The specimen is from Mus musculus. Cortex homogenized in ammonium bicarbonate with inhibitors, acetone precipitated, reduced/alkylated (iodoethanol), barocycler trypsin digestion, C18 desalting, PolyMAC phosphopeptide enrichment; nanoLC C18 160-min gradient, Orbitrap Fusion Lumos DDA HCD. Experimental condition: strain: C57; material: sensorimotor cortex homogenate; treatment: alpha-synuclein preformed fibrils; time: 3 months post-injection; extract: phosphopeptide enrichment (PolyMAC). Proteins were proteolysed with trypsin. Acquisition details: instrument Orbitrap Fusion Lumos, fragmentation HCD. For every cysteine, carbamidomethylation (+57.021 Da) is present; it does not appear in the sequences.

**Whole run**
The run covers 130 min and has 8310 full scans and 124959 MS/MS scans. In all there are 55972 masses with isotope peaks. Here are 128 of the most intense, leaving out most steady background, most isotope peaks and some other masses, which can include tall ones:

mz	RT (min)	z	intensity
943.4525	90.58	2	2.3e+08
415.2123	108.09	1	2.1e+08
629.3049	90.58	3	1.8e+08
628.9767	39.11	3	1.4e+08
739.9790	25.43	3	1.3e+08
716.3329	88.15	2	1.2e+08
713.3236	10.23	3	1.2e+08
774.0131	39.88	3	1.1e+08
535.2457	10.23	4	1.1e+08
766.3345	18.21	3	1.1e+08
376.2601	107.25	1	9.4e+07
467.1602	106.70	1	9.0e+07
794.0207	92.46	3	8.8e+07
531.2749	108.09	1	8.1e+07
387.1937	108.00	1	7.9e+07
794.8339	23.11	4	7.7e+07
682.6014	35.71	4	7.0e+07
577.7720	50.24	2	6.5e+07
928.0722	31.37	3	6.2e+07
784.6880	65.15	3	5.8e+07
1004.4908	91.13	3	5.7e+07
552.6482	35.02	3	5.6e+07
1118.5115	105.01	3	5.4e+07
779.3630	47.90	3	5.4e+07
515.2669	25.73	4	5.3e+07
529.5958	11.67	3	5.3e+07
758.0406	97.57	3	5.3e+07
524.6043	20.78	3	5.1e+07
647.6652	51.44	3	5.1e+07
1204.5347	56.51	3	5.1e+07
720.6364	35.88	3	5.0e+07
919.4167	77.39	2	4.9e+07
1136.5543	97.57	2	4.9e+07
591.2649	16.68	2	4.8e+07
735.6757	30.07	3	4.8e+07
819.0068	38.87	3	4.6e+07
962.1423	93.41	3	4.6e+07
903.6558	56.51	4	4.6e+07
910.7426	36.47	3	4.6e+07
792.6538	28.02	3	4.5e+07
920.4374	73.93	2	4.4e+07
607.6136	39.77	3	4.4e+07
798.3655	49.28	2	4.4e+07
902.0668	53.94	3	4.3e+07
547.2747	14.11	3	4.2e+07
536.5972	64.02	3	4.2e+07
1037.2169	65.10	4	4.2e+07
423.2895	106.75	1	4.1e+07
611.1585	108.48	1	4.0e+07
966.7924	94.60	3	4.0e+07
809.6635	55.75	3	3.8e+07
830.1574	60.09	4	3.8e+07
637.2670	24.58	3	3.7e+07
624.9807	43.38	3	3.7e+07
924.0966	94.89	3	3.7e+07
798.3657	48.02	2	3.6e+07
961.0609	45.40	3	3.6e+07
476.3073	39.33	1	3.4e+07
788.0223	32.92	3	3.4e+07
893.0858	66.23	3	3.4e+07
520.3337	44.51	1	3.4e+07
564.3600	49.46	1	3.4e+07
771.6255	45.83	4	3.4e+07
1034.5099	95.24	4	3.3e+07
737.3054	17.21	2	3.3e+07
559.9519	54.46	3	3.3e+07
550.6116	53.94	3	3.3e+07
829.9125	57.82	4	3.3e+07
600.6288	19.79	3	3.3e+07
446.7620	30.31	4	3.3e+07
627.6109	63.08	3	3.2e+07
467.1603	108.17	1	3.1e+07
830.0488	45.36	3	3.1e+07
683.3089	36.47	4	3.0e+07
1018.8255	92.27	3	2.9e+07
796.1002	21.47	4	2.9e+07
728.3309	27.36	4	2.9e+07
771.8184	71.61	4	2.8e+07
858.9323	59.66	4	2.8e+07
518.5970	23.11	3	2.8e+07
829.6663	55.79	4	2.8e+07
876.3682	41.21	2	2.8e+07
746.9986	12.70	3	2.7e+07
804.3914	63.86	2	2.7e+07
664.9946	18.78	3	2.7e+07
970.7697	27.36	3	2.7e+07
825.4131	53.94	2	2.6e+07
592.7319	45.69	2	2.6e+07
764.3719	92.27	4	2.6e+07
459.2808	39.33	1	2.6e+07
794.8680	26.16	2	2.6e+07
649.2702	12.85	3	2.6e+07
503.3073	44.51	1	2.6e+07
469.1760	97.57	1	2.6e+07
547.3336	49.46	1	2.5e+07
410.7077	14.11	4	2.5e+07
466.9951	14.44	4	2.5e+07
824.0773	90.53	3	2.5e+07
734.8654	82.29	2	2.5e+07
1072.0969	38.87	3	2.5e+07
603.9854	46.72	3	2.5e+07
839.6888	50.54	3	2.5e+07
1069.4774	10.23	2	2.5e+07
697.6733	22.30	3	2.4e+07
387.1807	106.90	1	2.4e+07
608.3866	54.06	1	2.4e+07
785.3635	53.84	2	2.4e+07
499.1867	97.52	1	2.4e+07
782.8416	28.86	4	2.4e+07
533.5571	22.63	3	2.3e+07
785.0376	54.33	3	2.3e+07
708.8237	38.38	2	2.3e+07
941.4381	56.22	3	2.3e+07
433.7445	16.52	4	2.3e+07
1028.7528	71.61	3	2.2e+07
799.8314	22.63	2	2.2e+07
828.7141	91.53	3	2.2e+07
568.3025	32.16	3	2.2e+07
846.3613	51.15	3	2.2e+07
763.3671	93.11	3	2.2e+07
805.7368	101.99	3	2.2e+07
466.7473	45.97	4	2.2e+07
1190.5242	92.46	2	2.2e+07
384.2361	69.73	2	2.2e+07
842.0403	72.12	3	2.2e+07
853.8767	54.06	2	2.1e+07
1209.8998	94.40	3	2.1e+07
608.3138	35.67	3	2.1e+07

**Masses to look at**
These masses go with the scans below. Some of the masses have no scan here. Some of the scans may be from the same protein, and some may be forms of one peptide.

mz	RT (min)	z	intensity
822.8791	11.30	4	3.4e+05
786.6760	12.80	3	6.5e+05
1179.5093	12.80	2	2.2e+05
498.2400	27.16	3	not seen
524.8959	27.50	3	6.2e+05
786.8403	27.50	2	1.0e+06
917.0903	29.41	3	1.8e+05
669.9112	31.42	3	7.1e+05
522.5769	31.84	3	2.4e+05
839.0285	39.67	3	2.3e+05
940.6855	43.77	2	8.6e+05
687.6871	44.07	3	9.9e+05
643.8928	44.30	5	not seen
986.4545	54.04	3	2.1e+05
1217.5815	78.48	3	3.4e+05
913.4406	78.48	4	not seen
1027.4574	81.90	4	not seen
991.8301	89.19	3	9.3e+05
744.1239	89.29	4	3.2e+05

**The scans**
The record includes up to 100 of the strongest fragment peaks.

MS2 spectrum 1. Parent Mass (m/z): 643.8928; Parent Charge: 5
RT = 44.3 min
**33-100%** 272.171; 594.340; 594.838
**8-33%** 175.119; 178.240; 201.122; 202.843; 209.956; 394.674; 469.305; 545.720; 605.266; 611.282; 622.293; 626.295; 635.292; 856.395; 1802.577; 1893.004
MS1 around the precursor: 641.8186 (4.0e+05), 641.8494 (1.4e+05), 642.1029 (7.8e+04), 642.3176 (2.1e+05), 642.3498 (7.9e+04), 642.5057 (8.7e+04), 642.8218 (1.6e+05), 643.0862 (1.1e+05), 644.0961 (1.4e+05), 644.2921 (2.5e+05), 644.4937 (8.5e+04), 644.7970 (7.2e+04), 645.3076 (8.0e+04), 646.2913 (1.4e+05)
Peptide call: unknown

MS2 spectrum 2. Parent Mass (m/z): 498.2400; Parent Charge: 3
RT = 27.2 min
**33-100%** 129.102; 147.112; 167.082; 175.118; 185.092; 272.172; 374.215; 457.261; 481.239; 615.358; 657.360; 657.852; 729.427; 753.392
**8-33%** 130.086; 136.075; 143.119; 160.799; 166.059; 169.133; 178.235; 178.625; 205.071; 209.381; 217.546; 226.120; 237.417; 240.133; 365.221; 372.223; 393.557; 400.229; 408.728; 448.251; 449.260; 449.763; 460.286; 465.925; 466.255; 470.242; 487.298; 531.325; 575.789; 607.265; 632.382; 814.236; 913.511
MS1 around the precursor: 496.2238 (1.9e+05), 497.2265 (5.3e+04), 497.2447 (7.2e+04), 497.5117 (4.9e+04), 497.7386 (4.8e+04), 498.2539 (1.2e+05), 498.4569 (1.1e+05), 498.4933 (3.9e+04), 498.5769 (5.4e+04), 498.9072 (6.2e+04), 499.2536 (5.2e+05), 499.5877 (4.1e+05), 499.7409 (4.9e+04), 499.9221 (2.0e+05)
Peptide call: ESS(+79.97)PVPSPTLDRK
Certainty: more likely than not, 75%
Lower-ranked matches: ES(+79.97)SPVPSPTLDRK [less likely, 20%]
These differ only in where the modification sits.
Protein: Spectrin beta chain, non-erythrocytic 1 (Sptbn1, Q62261)
Fragment ions (first sequence): y8^2 = 457.261, y1-H2O = 129.102, y6 = 729.427, y5-NH3 = 615.358, y1 = 147.112, y3-H2O = 400.229, y8 = 913.511, y5 = 632.382, y8-H2O^2 = 448.251, y1-NH3 = 130.086, y4 = 531.325, y6^2 = 365.221, y7^2 = 408.728

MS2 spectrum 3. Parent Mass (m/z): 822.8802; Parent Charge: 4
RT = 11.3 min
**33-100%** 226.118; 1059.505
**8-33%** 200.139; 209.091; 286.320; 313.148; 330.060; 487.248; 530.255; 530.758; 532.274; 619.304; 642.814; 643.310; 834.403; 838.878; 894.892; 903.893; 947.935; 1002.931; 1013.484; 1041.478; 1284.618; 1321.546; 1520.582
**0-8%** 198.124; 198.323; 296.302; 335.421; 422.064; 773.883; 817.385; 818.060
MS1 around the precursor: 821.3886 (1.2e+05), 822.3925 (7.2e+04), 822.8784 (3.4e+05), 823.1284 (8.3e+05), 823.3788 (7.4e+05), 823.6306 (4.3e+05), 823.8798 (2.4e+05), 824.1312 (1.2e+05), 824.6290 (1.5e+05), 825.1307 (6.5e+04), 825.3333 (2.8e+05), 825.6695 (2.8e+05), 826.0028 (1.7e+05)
Peptide call: GTAKPSSSSKDGGGENTDEAQPQPQSQSPSSNK
Certainty: about even, 60%
Protein: Serine/threonine-protein phosphatase 2A 56 kDa regulatory subunit (Ppp2r5d, Q7TNL5), if the peptide is right
Fragment ions: y10 = 1059.505, int(QP) = 226.118, y8 = 834.403, y12 = 1284.618, y5 = 532.274, int(AK) = 200.139, y6 = 619.304, b19-NH3^2 = 894.892, b18^2 = 838.878, b21^2 = 1002.931, y12^2 iso1 = 643.310, y10^2 = 530.255, y12^2 = 642.814, y10-H2O = 1041.478, int(PQS) = 313.148, int(QP-CO) = 198.124, y8-NH3 = 817.385

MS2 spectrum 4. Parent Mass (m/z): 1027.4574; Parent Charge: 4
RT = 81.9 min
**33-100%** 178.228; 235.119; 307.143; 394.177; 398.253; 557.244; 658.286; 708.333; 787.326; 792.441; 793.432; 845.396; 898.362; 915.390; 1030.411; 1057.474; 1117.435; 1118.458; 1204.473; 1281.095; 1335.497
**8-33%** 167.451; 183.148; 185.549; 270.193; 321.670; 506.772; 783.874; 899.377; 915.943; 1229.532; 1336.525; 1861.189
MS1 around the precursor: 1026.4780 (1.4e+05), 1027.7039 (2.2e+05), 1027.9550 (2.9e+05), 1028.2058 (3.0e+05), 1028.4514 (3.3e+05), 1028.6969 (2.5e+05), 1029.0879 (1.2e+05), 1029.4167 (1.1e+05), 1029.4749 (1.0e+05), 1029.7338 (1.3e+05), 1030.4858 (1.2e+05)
Peptide call: IRQPS(+79.97)IDLTDDDQTSSVPHSAISDIMSSDQETYSCK
Certainty: more likely than not, 75%
Protein: Centrosomal protein of 170 kDa (Cep170, Q6A065), if the peptide is right
Fragment ions: y10 = 1204.473, y3 = 394.177, y9 = 1117.435, b3 = 398.253, y5 = 658.286, y4 = 557.244, y11 = 1335.497, y2 = 307.143, b7-H3PO4 = 792.441, y6 = 787.326, b24-H3PO4^2 = 1281.095, y7-NH3 = 898.362, y8 = 1030.411, int(PH) = 235.119, y7 = 915.390, b2 = 270.193

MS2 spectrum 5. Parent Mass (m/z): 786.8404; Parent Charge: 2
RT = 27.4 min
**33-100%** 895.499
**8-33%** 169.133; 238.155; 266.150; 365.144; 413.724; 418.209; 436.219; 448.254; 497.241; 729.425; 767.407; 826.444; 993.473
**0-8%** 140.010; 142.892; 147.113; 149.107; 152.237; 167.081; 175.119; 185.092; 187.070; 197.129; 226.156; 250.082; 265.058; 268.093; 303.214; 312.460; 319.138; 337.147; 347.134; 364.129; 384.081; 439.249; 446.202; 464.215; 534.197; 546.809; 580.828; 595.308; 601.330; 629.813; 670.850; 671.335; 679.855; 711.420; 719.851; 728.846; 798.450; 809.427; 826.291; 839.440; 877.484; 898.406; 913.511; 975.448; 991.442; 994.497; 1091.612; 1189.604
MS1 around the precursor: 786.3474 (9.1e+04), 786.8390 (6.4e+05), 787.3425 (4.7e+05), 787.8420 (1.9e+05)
Peptide call: ESS(+79.97)PVPS(+79.97)PTLDRK
Certainty: highly likely, 95%
Protein: Spectrin beta chain, non-erythrocytic 1 (Sptbn1, Q62261)
Fragment ions: y8-H3PO4 = 895.499, y6 = 729.425, y8-H3PO4^2 = 448.254, y8 = 993.473, int(PV-CO) = 169.133, y8^2 = 497.241, y2 = 303.214, y10-H3PO4 = 1091.612, y10 = 1189.604, y7-H3PO4 = 798.450, y11-H3PO4^2 = 629.813, int(S(+79.97)PV) = 364.129, int(S(+79.97)P) = 265.058, y10^2 = 595.308, y1 = 147.113, y6-H2O = 711.420, b3 = 384.081, int(PV) = 197.129

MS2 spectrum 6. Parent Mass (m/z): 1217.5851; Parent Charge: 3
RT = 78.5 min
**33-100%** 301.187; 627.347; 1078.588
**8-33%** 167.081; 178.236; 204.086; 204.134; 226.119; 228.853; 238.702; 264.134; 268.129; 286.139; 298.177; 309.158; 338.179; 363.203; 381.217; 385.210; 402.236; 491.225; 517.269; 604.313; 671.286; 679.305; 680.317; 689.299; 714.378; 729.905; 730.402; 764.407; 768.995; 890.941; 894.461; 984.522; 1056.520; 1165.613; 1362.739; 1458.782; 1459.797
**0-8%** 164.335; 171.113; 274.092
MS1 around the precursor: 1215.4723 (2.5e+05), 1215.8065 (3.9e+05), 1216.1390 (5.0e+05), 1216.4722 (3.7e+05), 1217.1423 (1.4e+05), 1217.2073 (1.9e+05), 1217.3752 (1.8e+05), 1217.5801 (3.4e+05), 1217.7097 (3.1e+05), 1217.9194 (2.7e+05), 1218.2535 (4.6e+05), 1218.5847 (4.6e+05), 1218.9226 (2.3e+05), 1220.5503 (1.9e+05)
Peptide call: AMVADNSVGDIES(+79.97)PVTPSTPGSPPVSPGPLSPGATPGK
Certainty: less likely, 20%
Lower-ranked matches: AMVADNSVGDIESPVTPSTPGS(+79.97)PPVSPGPLSPGATPGK [less likely, 15%]; AMVADNSVGDIESPVTPST(+79.97)PGSPPVSPGPLSPGATPGK [less likely, 10%]; AMVADNSVGDIESPVT(+79.97)PSTPGSPPVSPGPLSPGATPGK [less likely, 5%]
These differ only in where the modification sits.
Protein: RELT-like protein 1 (Rell1, Q8K2J7), if the peptide is right
Fragment ions (first sequence): y3 = 301.187, y7 = 627.347, y12 = 1078.588, y16^2 iso1 = 730.402, y16^2 = 729.905, y13 = 1165.613, y8 = 714.378, y4 = 402.236, int(PGA) = 226.119, b7 = 689.299, int(PVT) = 298.177, y17-H2O^2 = 764.407, b7-H2O = 671.286, int(VAD) = 286.139, y2 = 204.134, y4-NH3 = 385.210, int(VA) = 171.113

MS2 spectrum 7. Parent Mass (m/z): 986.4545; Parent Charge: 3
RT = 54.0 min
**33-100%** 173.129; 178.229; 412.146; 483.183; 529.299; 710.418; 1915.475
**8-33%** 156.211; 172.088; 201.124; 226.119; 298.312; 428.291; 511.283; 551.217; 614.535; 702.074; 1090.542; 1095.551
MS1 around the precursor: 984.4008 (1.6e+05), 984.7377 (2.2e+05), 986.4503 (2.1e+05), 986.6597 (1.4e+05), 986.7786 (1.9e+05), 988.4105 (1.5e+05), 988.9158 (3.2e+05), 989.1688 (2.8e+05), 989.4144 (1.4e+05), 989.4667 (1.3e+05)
Peptide call: (-17.03)-QENGAVVPLQAGDGEEGPAPQPHS(+79.97)PPSTK
Certainty: about even, 55%
Protein: Proline-rich transmembrane protein 2 (Prrt2, E9PUL5), if the peptide is right
Fragment ions: b4 = 412.146, y5 = 529.299, b5 = 483.183, b11 = 1090.542, y5-H2O = 511.283, int(GPA) = 226.119

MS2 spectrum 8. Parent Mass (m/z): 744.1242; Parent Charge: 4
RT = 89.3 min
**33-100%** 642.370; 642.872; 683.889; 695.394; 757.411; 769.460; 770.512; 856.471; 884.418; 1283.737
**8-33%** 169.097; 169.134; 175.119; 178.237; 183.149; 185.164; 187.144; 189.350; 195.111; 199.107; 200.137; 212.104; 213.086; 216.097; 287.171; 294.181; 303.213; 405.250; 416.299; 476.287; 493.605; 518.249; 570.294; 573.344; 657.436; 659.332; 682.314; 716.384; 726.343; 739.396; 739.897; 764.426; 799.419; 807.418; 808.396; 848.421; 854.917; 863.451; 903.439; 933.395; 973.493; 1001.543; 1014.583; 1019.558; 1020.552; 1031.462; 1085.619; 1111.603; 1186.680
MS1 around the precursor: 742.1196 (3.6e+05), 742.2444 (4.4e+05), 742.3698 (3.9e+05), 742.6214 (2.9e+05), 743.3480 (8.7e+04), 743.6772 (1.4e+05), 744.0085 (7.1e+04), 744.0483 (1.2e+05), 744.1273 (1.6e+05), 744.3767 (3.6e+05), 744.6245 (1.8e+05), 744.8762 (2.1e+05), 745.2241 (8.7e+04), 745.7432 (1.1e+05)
Peptide call: APPPLPPVYSMETET(+79.97)PTAEDIQLLKR
Certainty: highly likely, 85%
Lower-ranked matches: APPPLPPVYSMET(+79.97)ETPTAEDIQLLKR [less likely, 5%]
These differ only in where the modification sits.
Protein: Serine/threonine-protein phosphatase 2A 56 kDa regulatory subunit (Ppp2r5d, Q7TNL5)
Fragment ions (first sequence): y12-H3PO4^2 = 683.889, y11 = 1283.737, b8 = 769.460, y11^2 iso1 = 642.872, y11^2 = 642.370, y6 = 770.512, b2 = 169.097, y23^3 = 903.439, b5 = 476.287, int(PPPL) = 405.250, y9 = 1085.619, y10 = 1186.680, b10-H2O = 1001.543, y8 = 1014.583, b6 = 573.344, y1 = 175.119, y15-H3PO4^2 = 863.451, b10 iso1 = 1020.552, y5 = 657.436, y2 = 303.213, b10 = 1019.558, int(PPV) = 294.181, y3 = 416.299, y3-NH3^2 = 200.137

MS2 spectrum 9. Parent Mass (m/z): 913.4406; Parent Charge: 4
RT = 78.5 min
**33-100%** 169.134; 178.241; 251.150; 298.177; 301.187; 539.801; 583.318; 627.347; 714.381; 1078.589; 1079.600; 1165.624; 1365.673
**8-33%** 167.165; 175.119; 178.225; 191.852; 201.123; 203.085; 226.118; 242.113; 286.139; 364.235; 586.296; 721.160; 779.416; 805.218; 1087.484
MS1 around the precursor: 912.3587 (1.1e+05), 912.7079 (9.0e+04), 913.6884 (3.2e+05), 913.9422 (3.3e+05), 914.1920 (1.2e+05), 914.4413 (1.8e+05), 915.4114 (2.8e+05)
Peptide call: AMVADNSVGDIES(+79.97)PVTPSTPGSPPVSPGPLSPGATPGK
Certainty: less likely, 20%
Lower-ranked matches: AMVADNSVGDIESPVTPSTPGS(+79.97)PPVSPGPLSPGATPGK [less likely, 10%]; AMVADNS(+79.97)VGDIESPVTPSTPGSPPVSPGPLSPGATPGK [less likely, 10%]; AMVADNSVGDIESPVT(+79.97)PSTPGSPPVSPGPLSPGATPGK [less likely, 5%]
These differ only in where the modification sits.
Protein: RELT-like protein 1 (Rell1, Q8K2J7), if the peptide is right
Fragment ions (first sequence): y3 = 301.187, y7 = 627.347, y12 iso1 = 1079.600, y12 = 1078.589, y13 = 1165.624, y8 = 714.381, y13^2 = 583.318, y12^2 = 539.801, int(PVT) = 298.177, b2 = 203.085, int(VAD) = 286.139, int(PGA) = 226.118, int(VT) = 201.123, int(PGS) = 242.113

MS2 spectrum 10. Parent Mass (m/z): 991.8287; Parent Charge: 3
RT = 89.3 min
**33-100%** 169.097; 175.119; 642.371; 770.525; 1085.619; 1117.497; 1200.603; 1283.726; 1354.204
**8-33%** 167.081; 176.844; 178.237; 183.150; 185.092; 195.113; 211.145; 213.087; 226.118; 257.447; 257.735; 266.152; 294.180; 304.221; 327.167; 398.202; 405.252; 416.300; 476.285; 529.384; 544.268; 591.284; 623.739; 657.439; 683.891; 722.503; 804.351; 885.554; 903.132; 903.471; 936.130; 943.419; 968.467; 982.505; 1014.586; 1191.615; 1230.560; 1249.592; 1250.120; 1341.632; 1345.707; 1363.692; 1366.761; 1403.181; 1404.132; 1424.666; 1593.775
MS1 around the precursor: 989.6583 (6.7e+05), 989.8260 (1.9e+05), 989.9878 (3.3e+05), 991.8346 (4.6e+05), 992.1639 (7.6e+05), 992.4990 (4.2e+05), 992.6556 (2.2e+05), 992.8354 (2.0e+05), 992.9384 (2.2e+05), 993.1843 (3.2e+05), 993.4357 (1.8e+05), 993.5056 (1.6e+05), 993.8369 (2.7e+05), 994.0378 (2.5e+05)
Same neutral mass as scan 8, in a different charge state and at about the same time. Shared peaks include scan 8's y1, y3, y5, y6, y8, y9, y11 and y11^2.
Peptide call: APPPLPPVYSMETET(+79.97)PTAEDIQLLKR
Certainty: highly likely, 95%
Protein: Serine/threonine-protein phosphatase 2A 56 kDa regulatory subunit (Ppp2r5d, Q7TNL5)
Fragment ions: y21-H3PO4^2 = 1200.603, y11 = 1283.726, y24-H3PO4^2 = 1354.204, y6 = 770.525, b2 = 169.097, y9 = 1085.619, y11^2 = 642.371, y1 = 175.119, y8 = 1014.586, y7 = 885.554, y21^2 = 1249.592, y12-H3PO4 = 1366.761, y24^2 = 1403.181, int(PPPL) = 405.252, y3 = 416.300, y13 = 1593.775, int(PP) = 195.113, y5 = 657.439, y12-H3PO4^2 = 683.891, int(PL-CO) = 183.150, int(PPV) = 294.180, y4 = 529.384, b5 = 476.285, b3 = 266.152, int(PL) = 211.145

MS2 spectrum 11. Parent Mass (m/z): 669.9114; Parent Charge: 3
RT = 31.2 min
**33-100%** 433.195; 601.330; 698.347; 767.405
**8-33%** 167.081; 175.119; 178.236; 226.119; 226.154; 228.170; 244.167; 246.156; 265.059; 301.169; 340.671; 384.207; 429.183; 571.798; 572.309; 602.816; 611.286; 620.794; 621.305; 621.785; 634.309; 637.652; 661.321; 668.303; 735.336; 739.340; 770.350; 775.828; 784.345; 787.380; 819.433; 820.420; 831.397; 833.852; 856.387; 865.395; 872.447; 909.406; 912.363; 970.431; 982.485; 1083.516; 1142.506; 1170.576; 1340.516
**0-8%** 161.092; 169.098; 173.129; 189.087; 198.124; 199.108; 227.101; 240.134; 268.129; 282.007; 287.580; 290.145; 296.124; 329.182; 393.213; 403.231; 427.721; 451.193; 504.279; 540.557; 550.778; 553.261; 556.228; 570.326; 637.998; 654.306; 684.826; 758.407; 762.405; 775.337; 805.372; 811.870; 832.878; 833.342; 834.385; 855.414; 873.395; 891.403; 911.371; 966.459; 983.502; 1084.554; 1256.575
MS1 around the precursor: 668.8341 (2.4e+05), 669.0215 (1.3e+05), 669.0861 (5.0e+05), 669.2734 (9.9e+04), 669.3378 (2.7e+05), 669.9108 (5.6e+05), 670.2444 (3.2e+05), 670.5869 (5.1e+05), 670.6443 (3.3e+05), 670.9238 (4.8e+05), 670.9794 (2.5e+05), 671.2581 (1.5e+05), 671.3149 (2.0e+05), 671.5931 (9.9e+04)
Peptide call: TSS(+79.97)KES(+79.97)S(+79.97)PVPS(+79.97)PTLDR
Certainty: about even, 55%
Lower-ranked matches: TS(+79.97)SKES(+79.97)S(+79.97)PVPS(+79.97)PTLDR [less likely, 5%]; TS(+79.97)S(+79.97)KESS(+79.97)PVPS(+79.97)PTLDR [less likely, 5%]; T(+79.97)SSKES(+79.97)S(+79.97)PVPS(+79.97)PTLDR [less likely, 5%]
These differ only in where the modification sits.
Protein: Spectrin beta chain, non-erythrocytic 1 (Sptbn1, Q62261), if the peptide is right
Fragment ions (first sequence): y7^2 = 433.195, y5 = 601.330, y7-H3PO4 = 767.405, y1 = 175.119, y7-H3PO4^2 = 384.207, y5^2 = 301.169, y3 = 403.231, b2 = 189.087, y4 = 504.279, a2 = 161.092, y2 = 290.145

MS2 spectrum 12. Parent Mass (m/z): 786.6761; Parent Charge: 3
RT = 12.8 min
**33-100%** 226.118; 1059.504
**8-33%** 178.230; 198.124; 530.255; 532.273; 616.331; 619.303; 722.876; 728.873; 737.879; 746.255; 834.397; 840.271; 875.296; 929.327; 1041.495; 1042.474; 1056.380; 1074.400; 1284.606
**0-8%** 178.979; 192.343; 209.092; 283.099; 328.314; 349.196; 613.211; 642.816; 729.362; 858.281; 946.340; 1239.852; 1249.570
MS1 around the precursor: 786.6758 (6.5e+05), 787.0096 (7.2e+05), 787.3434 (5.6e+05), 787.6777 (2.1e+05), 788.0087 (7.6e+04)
Peptide call: DGGGENTDEAQPQPQSQSPSSNK
Certainty: highly likely, 90%
Protein: Serine/threonine-protein phosphatase 2A 56 kDa regulatory subunit (Ppp2r5d, Q7TNL5)
Fragment ions: y10 = 1059.504, int(QP) = 226.118, y8 = 834.397, y5 = 532.273, y10^2 = 530.255, y12 = 1284.606, y6 = 619.303, int(QP-CO) = 198.124, y10-NH3 = 1042.474, b11 = 1074.400, b10-NH3 = 929.327, b9 = 875.296, b11-H2O = 1056.380, y10-H2O = 1041.495, b8 = 746.255, b10 = 946.340, y12^2 = 642.816, y7-H2O = 729.362, b9-NH3 = 858.281, b7-H2O = 613.211

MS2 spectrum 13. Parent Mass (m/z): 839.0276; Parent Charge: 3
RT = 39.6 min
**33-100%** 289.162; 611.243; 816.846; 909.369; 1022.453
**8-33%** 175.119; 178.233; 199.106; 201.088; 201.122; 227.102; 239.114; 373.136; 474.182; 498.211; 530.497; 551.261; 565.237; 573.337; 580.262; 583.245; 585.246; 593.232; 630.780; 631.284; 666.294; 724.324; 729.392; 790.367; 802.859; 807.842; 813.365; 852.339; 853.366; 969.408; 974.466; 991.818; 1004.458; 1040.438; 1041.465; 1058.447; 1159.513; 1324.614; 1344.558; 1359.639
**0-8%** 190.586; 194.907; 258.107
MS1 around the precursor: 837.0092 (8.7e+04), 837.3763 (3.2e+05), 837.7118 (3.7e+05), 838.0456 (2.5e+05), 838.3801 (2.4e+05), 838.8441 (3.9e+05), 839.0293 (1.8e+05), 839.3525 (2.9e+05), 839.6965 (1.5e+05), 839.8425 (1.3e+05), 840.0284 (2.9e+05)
Peptide call: HTGMASIDSSAPETTSDSS(+79.97)PTLSR
Certainty: more likely than not, 65%
Lower-ranked matches: HTGMASIDSSAPETTSDS(+79.97)SPTLSR [less likely, 20%]
These differ only in where the modification sits.
Protein: Zinc finger SWIM domain-containing protein 8 (Zswim8, Q3UHH1), if the peptide is right
Fragment ions (first sequence): y17^2 = 909.369, y5 = 573.337, b2 = 239.114, b11-H2O = 1040.438, y1 = 175.119, b8 = 813.365, b11 = 1058.447, y13-H3PO4 = 1359.639, b10-H2O = 969.408, b5 = 498.211, b6 = 585.246, y16-H3PO4^2 = 802.859, y7-H3PO4 = 729.392

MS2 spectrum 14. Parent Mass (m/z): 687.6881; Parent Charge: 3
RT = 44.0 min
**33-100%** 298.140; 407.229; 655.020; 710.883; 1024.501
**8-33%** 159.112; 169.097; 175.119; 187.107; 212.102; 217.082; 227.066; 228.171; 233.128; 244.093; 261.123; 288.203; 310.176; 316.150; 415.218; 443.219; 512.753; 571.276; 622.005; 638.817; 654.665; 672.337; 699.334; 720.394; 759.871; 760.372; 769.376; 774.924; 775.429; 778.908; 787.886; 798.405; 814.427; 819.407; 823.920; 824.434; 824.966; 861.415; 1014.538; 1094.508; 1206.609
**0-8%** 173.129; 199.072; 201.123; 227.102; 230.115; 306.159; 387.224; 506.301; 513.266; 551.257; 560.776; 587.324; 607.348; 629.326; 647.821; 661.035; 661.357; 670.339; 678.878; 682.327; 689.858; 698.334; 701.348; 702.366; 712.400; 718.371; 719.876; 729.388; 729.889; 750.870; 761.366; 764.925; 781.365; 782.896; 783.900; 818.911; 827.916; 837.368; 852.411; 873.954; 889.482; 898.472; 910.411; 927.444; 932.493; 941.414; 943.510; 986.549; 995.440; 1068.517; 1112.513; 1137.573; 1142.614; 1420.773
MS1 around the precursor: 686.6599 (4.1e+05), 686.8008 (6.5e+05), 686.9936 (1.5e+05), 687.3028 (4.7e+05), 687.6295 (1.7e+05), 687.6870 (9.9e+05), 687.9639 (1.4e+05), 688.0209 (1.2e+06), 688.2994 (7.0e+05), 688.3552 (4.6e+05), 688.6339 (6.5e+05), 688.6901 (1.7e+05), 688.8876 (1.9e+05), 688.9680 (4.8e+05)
Peptide call: VSEVKPTYRNS(+79.97)ITVPYK
Certainty: more likely than not, 70%
Lower-ranked matches: VSEVKPT(+79.97)YRNSITVPYK [less likely, 30%]
These differ only in where the modification sits.
Protein: Transcriptional activator protein Pur-alpha (Pura, P42669)
Fragment ions (first sequence): y3 = 407.229, b3-H2O = 298.140, y12-H3PO4^2 = 710.883, parent-H3PO4^3 = 655.020, b3 = 316.150, y12^2 iso1 = 760.372, y12^2 = 759.871, b13-H2O^2 = 769.376, y2 = 310.176, b2 = 187.107, y13-H3PO4^2 iso1 = 775.429, y13-H3PO4^2 = 774.924, a2 = 159.112, b4 = 415.218, b14-NH3^2 = 819.407, b2-H2O = 169.097, y16^3 = 654.665, y13^2 = 823.920, b14-H2O^2 = 818.911, y16-H3PO4^2 = 932.493, b13-H3PO4^2 iso1 = 729.889, a4 = 387.224, b13-H3PO4^2 = 729.388, b14^2 = 827.916, y4 = 506.301, y12-H3PO4 = 1420.773, y5 = 607.348, y12-H2O^2 = 750.870

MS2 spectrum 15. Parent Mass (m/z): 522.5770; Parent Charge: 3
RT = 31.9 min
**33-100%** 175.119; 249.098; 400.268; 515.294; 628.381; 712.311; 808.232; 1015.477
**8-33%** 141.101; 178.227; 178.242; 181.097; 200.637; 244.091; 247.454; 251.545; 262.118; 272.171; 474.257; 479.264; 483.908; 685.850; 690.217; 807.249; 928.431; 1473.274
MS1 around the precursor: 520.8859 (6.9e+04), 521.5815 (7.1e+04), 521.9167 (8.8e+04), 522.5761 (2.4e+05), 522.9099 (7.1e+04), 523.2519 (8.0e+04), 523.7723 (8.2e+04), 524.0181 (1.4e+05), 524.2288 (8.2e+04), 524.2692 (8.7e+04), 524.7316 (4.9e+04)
Peptide call: QHS(+79.97)YDNILDKPR
Certainty: about even, 60%
Lower-ranked matches: QHSY(+79.97)DNILDKPR [less likely, 30%]
These differ only in where the modification sits.
Protein: Glutamate receptor ionotropic, NMDA 2A (Grin2a, P35436)
Fragment ions (first sequence): y4 = 515.294, y5 = 628.381, y3 = 400.268, y1 = 175.119, b6-NH3 = 808.232, b2-NH3 = 249.098, y2 = 272.171, b6-H2O = 807.249, y3^2 = 200.637

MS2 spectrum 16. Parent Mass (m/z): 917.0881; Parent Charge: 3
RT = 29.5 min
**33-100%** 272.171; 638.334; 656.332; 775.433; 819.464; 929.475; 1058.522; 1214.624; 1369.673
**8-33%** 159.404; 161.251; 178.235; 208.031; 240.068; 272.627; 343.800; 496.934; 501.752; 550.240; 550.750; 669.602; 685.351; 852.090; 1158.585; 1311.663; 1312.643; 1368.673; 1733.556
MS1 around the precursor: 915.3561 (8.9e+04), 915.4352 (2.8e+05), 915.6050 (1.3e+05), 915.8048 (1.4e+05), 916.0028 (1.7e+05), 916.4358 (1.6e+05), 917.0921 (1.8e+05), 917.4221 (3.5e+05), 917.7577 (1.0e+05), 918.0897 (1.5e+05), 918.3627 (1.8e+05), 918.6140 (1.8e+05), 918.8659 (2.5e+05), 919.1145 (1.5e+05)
Peptide call: GSLSRHPS(+79.97)S(+79.97)QLAGPGVEGGEGTQKPR
Certainty: more likely than not, 65%
Lower-ranked matches: GSLS(+79.97)RHPSS(+79.97)QLAGPGVEGGEGTQKPR [less likely, 5%]; GSLS(+79.97)RHPS(+79.97)SQLAGPGVEGGEGTQKPR [less likely, 5%]; GS(+79.97)LSRHPSS(+79.97)QLAGPGVEGGEGTQKPR [less likely, 5%]
These differ only in where the modification sits.
Protein: Proline-rich transmembrane protein 2 (Prrt2, E9PUL5), if the peptide is right
Fragment ions (first sequence): y10 = 1058.522, y9 = 929.475, y13^2 = 656.332, y2 = 272.171, b6 = 638.334, y12 = 1214.624, y14 = 1368.673, b10-H3PO4^2 = 550.240, y13 = 1311.663

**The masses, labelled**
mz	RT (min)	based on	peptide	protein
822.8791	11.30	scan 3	GTAKPSSSSKDGGGENTDEAQPQPQSQSPSSNK (uncertain)	Ppp2r5d, if the peptide is right
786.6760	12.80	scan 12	DGGGENTDEAQPQPQSQSPSSNK	Ppp2r5d
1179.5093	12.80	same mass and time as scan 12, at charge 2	DGGGENTDEAQPQPQSQSPSSNK	Ppp2r5d
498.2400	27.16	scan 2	ESS(+79.97)PVPSPTLDRK (site uncertain)	Sptbn1
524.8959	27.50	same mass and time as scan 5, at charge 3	ESS(+79.97)PVPS(+79.97)PTLDRK	Sptbn1
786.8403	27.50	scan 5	ESS(+79.97)PVPS(+79.97)PTLDRK	Sptbn1
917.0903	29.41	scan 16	GSLSRHPS(+79.97)S(+79.97)QLAGPGVEGGEGTQKPR (uncertain)	Prrt2, if the peptide is right
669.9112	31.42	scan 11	TSS(+79.97)KES(+79.97)S(+79.97)PVPS(+79.97)PTLDR (uncertain)	Sptbn1, if the peptide is right
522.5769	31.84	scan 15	QHS(+79.97)YDNILDKPR (site uncertain)	Grin2a
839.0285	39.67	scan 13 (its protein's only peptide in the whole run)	HTGMASIDSSAPETTSDSS(+79.97)PTLSR (uncertain)	Zswim8, if the peptide is right (rests on one peptide)
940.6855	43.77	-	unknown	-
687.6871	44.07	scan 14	VSEVKPTYRNS(+79.97)ITVPYK (site uncertain)	Pura
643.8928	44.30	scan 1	unknown	-
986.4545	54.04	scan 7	(-17.03)-QENGAVVPLQAGDGEEGPAPQPHS(+79.97)PPSTK (uncertain)	Prrt2, if the peptide is right
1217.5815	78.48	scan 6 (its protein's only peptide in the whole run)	AMVADNSVGDIES(+79.97)PVTPSTPGSPPVSPGPLSPGATPGK (only a guess)	Rell1, if the peptide is right (rests on one peptide)
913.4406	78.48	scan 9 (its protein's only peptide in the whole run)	AMVADNSVGDIES(+79.97)PVTPSTPGSPPVSPGPLSPGATPGK (only a guess)	Rell1, if the peptide is right (rests on one peptide)
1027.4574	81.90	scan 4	IRQPS(+79.97)IDLTDDDQTSSVPHSAISDIMSSDQETYSCK (uncertain)	Cep170, if the peptide is right
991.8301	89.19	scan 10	APPPLPPVYSMETET(+79.97)PTAEDIQLLKR	Ppp2r5d
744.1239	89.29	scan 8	APPPLPPVYSMETET(+79.97)PTAEDIQLLKR (site uncertain)	Ppp2r5d

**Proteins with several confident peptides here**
- Scans 8, 10 and 12: 2 peptides of Serine/threonine-protein phosphatase 2A 56 kDa regulatory subunit (Ppp2r5d, Q7TNL5). These scans cover residues 28-50 and 517-542 of its 595 residues. Scan 3 may belong here too.